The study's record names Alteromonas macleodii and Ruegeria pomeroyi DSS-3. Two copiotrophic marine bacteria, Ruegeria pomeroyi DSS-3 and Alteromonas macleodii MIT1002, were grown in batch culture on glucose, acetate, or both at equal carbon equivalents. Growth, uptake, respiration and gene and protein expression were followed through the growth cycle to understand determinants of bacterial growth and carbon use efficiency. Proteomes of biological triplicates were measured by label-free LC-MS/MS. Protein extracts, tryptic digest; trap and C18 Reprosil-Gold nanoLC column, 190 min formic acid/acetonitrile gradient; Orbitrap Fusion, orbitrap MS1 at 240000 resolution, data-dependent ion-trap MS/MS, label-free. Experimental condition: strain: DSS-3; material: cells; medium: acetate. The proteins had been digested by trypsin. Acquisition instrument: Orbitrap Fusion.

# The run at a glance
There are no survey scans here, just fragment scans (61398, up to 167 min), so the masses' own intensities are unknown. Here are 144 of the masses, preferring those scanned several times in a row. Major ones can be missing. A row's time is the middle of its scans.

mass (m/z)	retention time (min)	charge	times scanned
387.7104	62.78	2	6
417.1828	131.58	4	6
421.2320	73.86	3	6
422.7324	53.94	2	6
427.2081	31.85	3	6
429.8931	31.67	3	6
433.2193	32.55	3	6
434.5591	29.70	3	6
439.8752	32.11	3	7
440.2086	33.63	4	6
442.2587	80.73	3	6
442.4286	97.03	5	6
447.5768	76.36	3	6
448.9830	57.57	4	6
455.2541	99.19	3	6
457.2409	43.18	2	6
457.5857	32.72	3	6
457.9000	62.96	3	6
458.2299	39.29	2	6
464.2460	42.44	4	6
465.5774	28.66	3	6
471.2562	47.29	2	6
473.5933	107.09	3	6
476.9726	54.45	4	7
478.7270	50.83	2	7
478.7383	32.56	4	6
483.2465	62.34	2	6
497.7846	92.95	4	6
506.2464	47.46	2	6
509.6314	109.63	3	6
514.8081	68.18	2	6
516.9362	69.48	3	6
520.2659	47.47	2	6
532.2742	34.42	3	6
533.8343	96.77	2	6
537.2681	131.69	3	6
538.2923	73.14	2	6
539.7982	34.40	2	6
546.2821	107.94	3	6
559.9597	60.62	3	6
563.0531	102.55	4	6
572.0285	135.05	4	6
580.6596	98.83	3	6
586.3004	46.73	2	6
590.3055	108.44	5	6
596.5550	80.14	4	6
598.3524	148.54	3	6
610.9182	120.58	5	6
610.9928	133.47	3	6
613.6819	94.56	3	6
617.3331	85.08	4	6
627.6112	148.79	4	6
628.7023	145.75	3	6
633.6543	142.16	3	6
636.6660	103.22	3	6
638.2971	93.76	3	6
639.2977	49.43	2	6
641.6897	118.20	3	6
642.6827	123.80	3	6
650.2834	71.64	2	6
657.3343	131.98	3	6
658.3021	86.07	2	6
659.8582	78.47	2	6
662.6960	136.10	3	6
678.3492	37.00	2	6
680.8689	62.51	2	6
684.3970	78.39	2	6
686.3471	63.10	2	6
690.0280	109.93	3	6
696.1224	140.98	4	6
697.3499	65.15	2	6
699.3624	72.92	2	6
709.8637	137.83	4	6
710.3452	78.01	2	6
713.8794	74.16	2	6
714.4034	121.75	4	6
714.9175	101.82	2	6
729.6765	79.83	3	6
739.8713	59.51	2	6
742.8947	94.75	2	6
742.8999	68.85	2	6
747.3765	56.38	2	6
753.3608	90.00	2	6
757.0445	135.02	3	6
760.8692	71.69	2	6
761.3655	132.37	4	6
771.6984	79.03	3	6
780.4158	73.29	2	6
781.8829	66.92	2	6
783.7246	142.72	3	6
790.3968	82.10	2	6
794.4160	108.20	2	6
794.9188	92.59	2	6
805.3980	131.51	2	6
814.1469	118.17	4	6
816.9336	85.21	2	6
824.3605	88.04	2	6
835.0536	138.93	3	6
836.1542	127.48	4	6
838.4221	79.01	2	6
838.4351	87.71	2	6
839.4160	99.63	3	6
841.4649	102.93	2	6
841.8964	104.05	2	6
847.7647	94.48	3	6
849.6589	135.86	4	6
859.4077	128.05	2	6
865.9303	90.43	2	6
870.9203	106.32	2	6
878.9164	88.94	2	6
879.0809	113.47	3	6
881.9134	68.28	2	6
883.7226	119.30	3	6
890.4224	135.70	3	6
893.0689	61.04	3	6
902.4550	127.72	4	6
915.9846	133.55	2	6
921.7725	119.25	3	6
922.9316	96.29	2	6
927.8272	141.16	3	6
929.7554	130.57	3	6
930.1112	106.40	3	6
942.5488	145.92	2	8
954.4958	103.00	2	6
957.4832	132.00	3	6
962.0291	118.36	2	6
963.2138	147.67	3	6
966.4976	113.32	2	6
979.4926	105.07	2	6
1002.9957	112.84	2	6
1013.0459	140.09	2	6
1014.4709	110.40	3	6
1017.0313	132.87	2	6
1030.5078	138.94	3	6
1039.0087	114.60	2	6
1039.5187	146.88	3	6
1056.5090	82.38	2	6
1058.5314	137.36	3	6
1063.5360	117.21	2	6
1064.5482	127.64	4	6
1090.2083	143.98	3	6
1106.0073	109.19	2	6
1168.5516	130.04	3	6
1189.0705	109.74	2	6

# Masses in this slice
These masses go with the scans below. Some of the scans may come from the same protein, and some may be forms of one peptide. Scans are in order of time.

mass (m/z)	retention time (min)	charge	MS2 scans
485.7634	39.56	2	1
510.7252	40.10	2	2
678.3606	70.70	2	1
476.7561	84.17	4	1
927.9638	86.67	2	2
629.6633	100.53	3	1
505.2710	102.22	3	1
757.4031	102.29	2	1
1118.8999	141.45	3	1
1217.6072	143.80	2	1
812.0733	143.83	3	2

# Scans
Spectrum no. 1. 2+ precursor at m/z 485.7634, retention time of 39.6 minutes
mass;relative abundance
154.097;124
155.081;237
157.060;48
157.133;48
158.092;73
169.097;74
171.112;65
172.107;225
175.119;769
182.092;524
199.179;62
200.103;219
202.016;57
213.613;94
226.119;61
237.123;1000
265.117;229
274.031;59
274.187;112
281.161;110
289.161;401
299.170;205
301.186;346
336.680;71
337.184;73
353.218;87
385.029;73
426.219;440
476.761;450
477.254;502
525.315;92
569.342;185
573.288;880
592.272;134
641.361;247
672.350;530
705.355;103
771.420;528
Putative IDs:
  QAVVFHGGR | confident
Peak labels: 158.092: y1-NH3, 171.112: int. AV, 172.107: a2, 175.119: y1, 182.092: b2-H2O, 200.103: b2, 213.613: y4 2+, 281.161: b3-H2O, 289.161: y3, 299.170: b3, 336.680: y6 2+, 426.219: y4, 476.761: precursor-H2O 2+, 477.254: precursor-NH3 2+, 573.288: y5, 672.350: y6, 771.420: y7

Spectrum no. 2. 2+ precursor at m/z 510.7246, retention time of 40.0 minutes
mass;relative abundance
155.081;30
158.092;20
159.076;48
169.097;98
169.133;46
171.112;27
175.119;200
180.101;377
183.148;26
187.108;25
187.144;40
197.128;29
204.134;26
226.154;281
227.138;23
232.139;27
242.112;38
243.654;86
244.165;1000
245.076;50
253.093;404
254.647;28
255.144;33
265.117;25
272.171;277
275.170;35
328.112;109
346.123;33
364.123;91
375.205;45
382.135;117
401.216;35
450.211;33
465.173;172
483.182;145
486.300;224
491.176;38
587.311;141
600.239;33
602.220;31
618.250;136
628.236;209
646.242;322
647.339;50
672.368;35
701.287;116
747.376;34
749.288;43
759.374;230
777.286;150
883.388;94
Putative IDs:
  HDETYMPK | confident
Peak labels: 226.154: y2-H2O, 227.138: y2-NH3, 244.165: y2, 245.076: int. DE, 253.093: b2, 265.117: int. TY, 328.112: int. DET-H2O, 346.123: int. DET, 364.123: b3-H2O, 375.205: y3, 382.135: b3, 465.173: b4-H2O, 483.182: b4, 618.250: a5, 628.236: b5-H2O, 646.242: b5, 749.288: a6, 777.286: b6, 883.388: y7

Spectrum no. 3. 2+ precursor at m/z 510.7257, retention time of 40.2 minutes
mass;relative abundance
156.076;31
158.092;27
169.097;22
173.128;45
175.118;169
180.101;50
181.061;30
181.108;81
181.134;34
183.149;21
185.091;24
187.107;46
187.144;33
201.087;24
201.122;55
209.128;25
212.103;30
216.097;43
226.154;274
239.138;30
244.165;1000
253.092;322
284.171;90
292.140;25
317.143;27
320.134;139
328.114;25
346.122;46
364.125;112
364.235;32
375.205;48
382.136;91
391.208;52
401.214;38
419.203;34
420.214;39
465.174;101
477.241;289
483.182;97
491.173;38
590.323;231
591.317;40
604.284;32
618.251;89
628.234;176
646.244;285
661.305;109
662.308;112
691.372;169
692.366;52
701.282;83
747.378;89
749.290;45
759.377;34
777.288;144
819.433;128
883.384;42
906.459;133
The same precursor as scan 2 and at about the same time. Shared peaks include that scan's b2, b3, b4, b5, b6, y2, y3 and y7.
Putative IDs:
  HDETYMPK | confident
Peak labels: 226.154: y2-H2O, 244.165: y2, 253.092: b2, 328.114: int. DET-H2O, 346.122: int. DET, 364.125: b3-H2O, 375.205: y3, 382.136: b3, 465.174: b4-H2O, 483.182: b4, 618.251: a5, 628.234: b5-H2O, 646.244: b5, 749.290: a6, 777.288: b6, 883.384: y7
Another precursor seems to contribute: ISQTLGTGSR/2 at m/z 510.28, with 175.118: y1, 201.122: b2, 477.241: y5, 590.323: y6, 691.372: y7, 819.433: y8, 906.459: y9

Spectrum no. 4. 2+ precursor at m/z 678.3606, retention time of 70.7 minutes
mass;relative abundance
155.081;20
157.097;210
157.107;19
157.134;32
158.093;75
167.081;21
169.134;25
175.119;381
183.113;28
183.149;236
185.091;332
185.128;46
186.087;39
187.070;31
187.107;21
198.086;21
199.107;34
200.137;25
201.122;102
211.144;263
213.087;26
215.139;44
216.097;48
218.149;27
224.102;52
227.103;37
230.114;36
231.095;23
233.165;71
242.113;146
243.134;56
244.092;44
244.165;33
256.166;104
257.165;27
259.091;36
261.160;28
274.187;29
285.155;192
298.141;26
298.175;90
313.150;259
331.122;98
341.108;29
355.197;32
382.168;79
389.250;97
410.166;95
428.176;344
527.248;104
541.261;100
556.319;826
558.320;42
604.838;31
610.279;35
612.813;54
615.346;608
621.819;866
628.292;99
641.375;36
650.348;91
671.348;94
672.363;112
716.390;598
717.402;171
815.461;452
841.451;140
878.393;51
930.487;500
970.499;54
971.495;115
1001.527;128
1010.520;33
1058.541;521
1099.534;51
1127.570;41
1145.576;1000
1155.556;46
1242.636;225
Putative IDs:
  IPSGADVTPETLR | confident
Peak labels: 157.097: int. PS-CO, 157.107: y1-H2O, 158.093: y1-NH3, 167.081: int. PS-H2O, 175.119: y1, 183.113: int. VT-H2O, 183.149: a2, 185.091: int. PS, 187.070: int. AD, 198.086: int. SGA-H2O, 199.107: int. TP, 201.122: int. VT, 211.144: b2, 213.087: int. ET-H2O, 215.139: int. TL, 216.097: int. SGA, 224.102: int. PSG-H2O, 227.103: int. PE, 231.095: int. ET, 242.113: int. PSG, 244.092: int. GAD, 298.175: b3, 313.150: int. PSGA, 331.122: int. SGAD, 355.197: b4, 389.250: y3, 428.176: int. PSGAD, 527.248: int. PSGADV, 541.261: b6, 612.813: y12-H2O 2+, 615.346: y5, 621.819: y12 2+, 716.390: y6, 815.461: y7, 930.487: y8, 1001.527: y9, 1058.541: y10, 1127.570: y11-H2O, 1145.576: y11, 1242.636: y12
Another precursor seems to contribute: AALEEGLDPGQVR/2 at m/z 677.85, with 256.166: b3, 274.187: y2, 556.319: y5, 671.348: y6, 841.451: y8, 970.499: y9, 1099.534: y10

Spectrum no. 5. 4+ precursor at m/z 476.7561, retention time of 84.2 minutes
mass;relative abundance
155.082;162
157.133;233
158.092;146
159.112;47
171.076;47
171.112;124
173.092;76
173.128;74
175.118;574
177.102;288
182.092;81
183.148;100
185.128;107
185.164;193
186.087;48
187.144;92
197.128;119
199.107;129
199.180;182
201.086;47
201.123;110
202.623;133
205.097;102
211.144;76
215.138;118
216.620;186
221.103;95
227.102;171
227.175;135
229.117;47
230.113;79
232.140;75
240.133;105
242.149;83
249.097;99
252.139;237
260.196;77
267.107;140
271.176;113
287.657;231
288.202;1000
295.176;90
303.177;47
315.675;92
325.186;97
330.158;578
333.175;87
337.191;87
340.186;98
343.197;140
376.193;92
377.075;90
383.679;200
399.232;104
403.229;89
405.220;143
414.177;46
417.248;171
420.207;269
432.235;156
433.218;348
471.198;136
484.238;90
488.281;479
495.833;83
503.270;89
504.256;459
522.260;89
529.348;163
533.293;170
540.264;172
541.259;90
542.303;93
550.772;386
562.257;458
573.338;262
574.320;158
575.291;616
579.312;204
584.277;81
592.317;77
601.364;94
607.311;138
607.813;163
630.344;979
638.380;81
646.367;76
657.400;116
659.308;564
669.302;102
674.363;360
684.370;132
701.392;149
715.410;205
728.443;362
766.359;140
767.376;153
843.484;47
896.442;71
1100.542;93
Putative IDs:
  QALHAAVLGFEHPLSGEK | confident
Peak labels: 182.092: b2-H2O, 216.620: b4-H2O 2+, 242.149: int. AAV, 252.139: b5-H2O 2+, 287.657: b6-H2O 2+, 295.176: b3-H2O, 315.675: y6 2+, 333.175: y3, 337.191: b7-H2O 2+, 414.177: int. FEH, 417.248: int. VLGF, 420.207: y4, 432.235: b4-H2O, 433.218: b4-NH3, 471.198: int. GFEH, 484.238: int. PLSGE, 503.270: b5-H2O, 504.256: b5-NH3, 522.260: y9 2+, 533.293: y5, 550.772: y10 2+, 575.291: b6-NH3, 592.317: b6, 607.311: y11 2+, 607.813: y11 2+ M+1, 630.344: y6, 674.363: b7-NH3, 843.484: b9-H2O, 896.442: y8, 1100.542: y10

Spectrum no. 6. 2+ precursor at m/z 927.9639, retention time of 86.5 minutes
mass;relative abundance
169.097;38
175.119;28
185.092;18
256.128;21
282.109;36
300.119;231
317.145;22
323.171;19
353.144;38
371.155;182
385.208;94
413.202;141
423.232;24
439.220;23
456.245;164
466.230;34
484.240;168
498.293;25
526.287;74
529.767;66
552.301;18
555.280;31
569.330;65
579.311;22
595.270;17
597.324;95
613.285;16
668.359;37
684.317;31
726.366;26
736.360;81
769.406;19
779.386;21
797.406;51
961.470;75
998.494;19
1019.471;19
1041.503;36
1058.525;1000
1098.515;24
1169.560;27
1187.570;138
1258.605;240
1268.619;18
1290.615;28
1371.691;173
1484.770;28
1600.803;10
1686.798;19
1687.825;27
Putative IDs:
  APSDIIAEPPQPSETFR | confident
Peak labels: 169.097: b2, 175.119: y1, 185.092: int. PS, 256.128: b3, 282.109: int. PSD-H2O, 300.119: int. PSD, 323.171: int. PPQ, 353.144: b4-H2O, 371.155: b4, 413.202: int. PSDI, 423.232: y3, 456.245: a5, 466.230: b5-H2O, 484.240: b5, 526.287: int. PSDII, 529.767: y9 2+, 569.330: a6, 579.311: b6-H2O, 597.324: b6, 668.359: b7, 736.360: y6, 769.406: a8, 779.386: b8-H2O, 797.406: b8, 961.470: y8, 1041.503: y9-NH3, 1058.525: y9, 1169.560: y10-H2O, 1187.570: y10, 1258.605: y11, 1371.691: y12, 1484.770: y13

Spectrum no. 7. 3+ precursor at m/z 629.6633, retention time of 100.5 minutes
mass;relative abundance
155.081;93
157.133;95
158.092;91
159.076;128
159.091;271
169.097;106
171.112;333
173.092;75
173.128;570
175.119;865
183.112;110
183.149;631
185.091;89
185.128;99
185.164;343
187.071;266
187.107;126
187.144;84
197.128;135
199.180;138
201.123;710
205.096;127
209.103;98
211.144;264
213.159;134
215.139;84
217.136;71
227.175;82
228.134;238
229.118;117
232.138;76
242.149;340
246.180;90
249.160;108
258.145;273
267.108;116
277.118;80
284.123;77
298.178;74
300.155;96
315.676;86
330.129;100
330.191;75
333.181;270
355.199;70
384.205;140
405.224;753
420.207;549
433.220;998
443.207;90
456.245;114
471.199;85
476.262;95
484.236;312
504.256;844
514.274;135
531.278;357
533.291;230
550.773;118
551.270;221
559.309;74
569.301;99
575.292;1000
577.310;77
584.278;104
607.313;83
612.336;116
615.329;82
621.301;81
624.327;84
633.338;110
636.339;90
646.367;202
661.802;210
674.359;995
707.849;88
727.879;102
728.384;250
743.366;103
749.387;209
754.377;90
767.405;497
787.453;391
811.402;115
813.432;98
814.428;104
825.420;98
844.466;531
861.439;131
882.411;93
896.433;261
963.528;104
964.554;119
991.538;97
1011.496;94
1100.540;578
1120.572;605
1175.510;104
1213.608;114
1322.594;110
Compared with scan 5, this peptide measures about 17.03 Da lighter. The peaks in common include that scan's y3, y4, y5, y6 2+, y8, y10, y10 2+ and y11 2+. Moved by the same mass: that scan's b6 to 575.292.
Putative IDs:
  [Gln->pyro-Glu]-QALHAAVLGFEHPLSGEK | confident
Peak labels: 155.081: a2, 157.133: int. AL-CO, 159.076: int. GE-CO, 171.112: int. AV, 173.128: int. LS-CO, 183.112: int. LS-H2O, 183.149: int. PL-CO, 185.128: int. AL, 185.164: int. VL-CO, 187.071: int. GE, 201.123: int. LS, 205.096: int. GF, 209.103: int. HA, 211.144: int. PL, 213.159: int. VL, 242.149: int. AAV, 258.145: y2-H2O, 267.108: int. EH, 277.118: int. FE, 298.178: int. PLS, 315.676: y6 2+, 333.181: y3, 355.199: int. PLSG, 384.205: y7 2+, 405.224: a4, 420.207: y4, 433.220: b4, 471.199: int. GFEH, 476.262: a5, 484.236: int. PLSGE, 504.256: b5, 531.278: y15 3+, 533.291: y5, 550.773: y10 2+, 575.292: b6, 607.313: y11 2+, 612.336: y6-H2O, 646.367: a7, 674.359: b7, 727.879: y14 2+, 749.387: y7-H2O, 767.405: y7, 787.453: b8, 844.466: b9, 896.433: y8, 991.538: b10, 1100.540: y10, 1120.572: b11, 1213.608: y11

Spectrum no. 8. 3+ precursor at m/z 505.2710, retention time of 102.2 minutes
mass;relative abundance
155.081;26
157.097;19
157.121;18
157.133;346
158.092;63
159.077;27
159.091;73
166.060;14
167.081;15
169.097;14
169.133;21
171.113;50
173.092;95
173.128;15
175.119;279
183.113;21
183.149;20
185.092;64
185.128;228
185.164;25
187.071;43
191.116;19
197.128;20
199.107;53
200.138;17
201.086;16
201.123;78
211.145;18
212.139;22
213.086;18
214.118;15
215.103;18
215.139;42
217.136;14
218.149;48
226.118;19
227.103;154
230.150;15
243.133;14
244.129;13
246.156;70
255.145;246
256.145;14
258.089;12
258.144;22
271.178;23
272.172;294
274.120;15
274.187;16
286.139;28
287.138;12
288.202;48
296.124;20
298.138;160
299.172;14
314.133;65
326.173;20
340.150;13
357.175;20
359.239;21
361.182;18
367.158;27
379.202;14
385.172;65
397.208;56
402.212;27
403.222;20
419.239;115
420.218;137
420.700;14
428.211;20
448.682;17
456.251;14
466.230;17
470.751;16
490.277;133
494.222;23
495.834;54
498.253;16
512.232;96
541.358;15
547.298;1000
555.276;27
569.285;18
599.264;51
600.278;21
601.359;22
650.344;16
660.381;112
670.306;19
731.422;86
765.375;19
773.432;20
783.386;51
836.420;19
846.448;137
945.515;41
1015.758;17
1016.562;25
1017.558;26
Putative IDs:
  ALSPEAVDAIGAFPR | confident
Peak labels: 157.097: int. SP-CO, 157.133: a2, 158.092: y1-NH3, 159.077: int. DA-CO, 167.081: int. SP-H2O, 171.113: int. AV, 173.092: int. EA-CO, 173.128: int. LS-CO, 175.119: y1, 183.113: int. LS-H2O, 185.092: int. SP, 185.128: b2, 187.071: int. DA, 199.107: int. PE-CO, 201.086: int. EA, 201.123: int. LS, 215.103: int. VD, 227.103: int. PE, 255.145: y2-NH3, 272.172: y2, 286.139: int. AVD, 296.124: int. SPE-H2O, 298.138: int. PEA, 314.133: int. SPE, 357.175: int. AVDA, 385.172: int. SPEA, 397.208: int. PEAV, 402.212: y3-NH3, 419.239: y3, 490.277: y4, 498.253: b5, 512.232: int. PEAVD, 547.298: y5, 569.285: b6, 650.344: b7-H2O, 660.381: y6, 731.422: y7, 765.375: b8-H2O, 783.386: b8, 836.420: b9-H2O, 846.448: y8, 945.515: y9, 1016.562: y10, 1017.558: y10 M+1

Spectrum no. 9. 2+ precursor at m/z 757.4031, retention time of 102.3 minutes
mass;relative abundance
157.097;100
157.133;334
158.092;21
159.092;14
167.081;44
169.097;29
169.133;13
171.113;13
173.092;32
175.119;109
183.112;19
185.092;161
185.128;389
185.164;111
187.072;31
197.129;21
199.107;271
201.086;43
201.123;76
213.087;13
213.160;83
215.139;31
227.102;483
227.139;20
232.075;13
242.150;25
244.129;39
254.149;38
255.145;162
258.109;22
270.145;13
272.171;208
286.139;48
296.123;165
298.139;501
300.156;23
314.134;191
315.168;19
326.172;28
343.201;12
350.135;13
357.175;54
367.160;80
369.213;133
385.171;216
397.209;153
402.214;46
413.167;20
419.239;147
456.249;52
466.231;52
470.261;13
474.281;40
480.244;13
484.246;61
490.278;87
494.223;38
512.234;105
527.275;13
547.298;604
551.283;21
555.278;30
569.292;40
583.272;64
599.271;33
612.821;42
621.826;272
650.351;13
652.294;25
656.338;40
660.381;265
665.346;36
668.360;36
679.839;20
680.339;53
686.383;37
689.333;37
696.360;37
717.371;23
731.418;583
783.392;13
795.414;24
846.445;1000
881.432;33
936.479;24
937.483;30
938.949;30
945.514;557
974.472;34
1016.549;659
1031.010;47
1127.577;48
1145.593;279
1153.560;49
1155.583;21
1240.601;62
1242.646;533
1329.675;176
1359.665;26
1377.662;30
Same neutral mass as scan 8, at another charge and at about the same time. The peaks in common include that scan's y3, y4, y5, y6, y7, y8, y9 and y10.
Putative IDs:
  ALSPEAVDAIGAFPR | confident
Peak labels: 157.097: int. SP-CO, 157.133: a2, 158.092: y1-NH3, 167.081: int. SP-H2O, 171.113: int. AV, 173.092: int. EA-CO, 175.119: y1, 183.112: int. LS-H2O, 185.092: int. SP, 185.128: b2, 187.072: int. DA, 199.107: int. PE-CO, 201.086: int. EA, 201.123: int. LS, 227.102: int. PE, 242.150: int. AIG, 254.149: b3-H2O, 255.145: y2-NH3, 272.171: y2, 286.139: int. AVD, 296.123: int. SPE-H2O, 298.139: int. PEA, 300.156: int. EAV, 314.134: int. SPE, 357.175: int. AVDA, 369.213: b4, 385.171: int. SPEA, 397.209: int. PEAV, 402.214: y3-NH3, 419.239: y3, 480.244: b5-H2O, 490.278: y4, 512.234: int. PEAVD, 547.298: y5, 551.283: b6-H2O, 569.292: b6, 583.272: int. PEAVDA, 612.821: y12-H2O 2+, 621.826: y12 2+, 650.351: b7-H2O, 656.338: y13-H2O 2+, 660.381: y6, 665.346: y13 2+, 668.360: b7, 731.418: y7, 783.392: b8, 846.445: y8, 945.514: y9, 1016.549: y10, 1127.577: y11-H2O, 1145.593: y11, 1329.675: y13

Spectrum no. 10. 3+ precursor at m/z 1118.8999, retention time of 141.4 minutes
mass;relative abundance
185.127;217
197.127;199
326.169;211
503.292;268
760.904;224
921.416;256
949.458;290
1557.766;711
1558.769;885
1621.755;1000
Putative IDs:
  FSVTDGGASVPVVFTGVLPDLFAENQGM[Oxidation]IGTGR | tentative
Peak labels: 197.127: int. VP, 326.169: int. LPD, 503.292: y5, 921.416: b10, 949.458: y9, 1557.766: y15-CH4SO, 1558.769: y15-CH4SO M+1, 1621.755: y15

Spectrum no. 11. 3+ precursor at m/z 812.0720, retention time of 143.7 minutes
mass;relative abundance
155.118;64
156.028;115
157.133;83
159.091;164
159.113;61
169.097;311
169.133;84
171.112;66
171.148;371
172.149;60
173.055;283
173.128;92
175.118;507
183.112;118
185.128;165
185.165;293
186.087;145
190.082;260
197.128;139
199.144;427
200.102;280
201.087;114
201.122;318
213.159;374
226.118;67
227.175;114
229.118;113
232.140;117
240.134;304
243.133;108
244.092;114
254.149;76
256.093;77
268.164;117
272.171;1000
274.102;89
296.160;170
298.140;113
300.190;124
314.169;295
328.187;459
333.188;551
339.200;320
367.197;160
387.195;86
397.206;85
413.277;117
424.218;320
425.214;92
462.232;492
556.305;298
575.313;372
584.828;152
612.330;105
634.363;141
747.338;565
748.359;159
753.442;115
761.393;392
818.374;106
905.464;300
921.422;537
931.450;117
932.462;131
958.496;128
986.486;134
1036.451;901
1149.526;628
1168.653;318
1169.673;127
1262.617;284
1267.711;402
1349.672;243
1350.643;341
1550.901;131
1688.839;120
Putative IDs:
  VVESFGQPAAVSLIDC[Carbamidomethyl]WLETGR | confident
Peak labels: 159.091: imm(W), 171.148: a2, 172.149: a2 M+1, 175.118: y1, 199.144: b2, 232.140: y2, 240.134: int. PAA, 300.190: a3, 328.187: b3, 333.188: y3, 339.200: int. PAAV, 397.206: b4-H2O, 413.277: int. VSLI, 462.232: y4, 575.313: y5, 761.393: y6, 921.422: y7, 958.496: a10, 986.486: b10, 1036.451: y8, 1149.526: y9, 1262.617: y10

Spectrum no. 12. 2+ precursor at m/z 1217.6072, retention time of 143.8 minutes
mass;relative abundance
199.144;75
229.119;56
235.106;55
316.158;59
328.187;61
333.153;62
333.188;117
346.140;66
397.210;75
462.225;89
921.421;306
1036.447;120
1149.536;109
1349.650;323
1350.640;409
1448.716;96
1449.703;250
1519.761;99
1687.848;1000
The same neutral mass as scan 11, in a different charge state and at about the same time. Recurring here: that scan's b2, b3, y3, y4, y7, y8 and y9.
Putative IDs:
  VVESFGQPAAVSLIDC[Carbamidomethyl]WLETGR | confident
Peak labels: 199.144: b2, 229.119: int. VE, 235.106: int. SF, 316.158: y3-NH3, 328.187: b3, 333.153: int. FGQ, 333.188: y3, 397.210: b4-H2O, 462.225: y4, 921.421: y7, 1036.447: y8, 1149.536: y9, 1349.650: y11, 1448.716: y12, 1519.761: y13, 1687.848: y15

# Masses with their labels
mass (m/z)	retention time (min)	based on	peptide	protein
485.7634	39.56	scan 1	QAVVFHGGR	rluD
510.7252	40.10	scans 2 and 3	HDETYMPK	ccmE1
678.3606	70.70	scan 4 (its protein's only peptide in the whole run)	IPSGADVTPETLR	Asp/Glu/Hydantoin racemase family protein (Q5LQN8) (rests on one peptide)
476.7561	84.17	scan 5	QALHAAVLGFEHPLSGEK	rluD
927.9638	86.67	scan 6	APSDIIAEPPQPSETFR	ccmE1
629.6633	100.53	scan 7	[Gln->pyro-Glu]-QALHAAVLGFEHPLSGEK	rluD
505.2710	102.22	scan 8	ALSPEAVDAIGAFPR	rluD
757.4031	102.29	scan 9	ALSPEAVDAIGAFPR	rluD
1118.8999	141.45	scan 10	FSVTDGGASVPVVFTGVLPDLFAENQGM[Oxidation]IGTGR (uncertain)	ccmE1, if the peptide is right
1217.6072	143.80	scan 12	VVESFGQPAAVSLIDC[Carbamidomethyl]WLETGR	rluD
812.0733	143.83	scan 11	VVESFGQPAAVSLIDC[Carbamidomethyl]WLETGR	rluD

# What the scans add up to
- Scans 1, 5, 7, 8, 9, 11 and 12: 4 peptides of Pseudouridine synthase (rluD, Q5LTK6). These scans cover residues 221-229, 237-258 and 289-321 of its 342 residues.
- Scans 2, 3 and 6: 2 peptides of Cytochrome c-type biogenesis protein CcmE 1 (ccmE1, Q5LS91). These scans cover residues 40-56 and 123-130 of its 147 residues. Scan 10 may belong here too.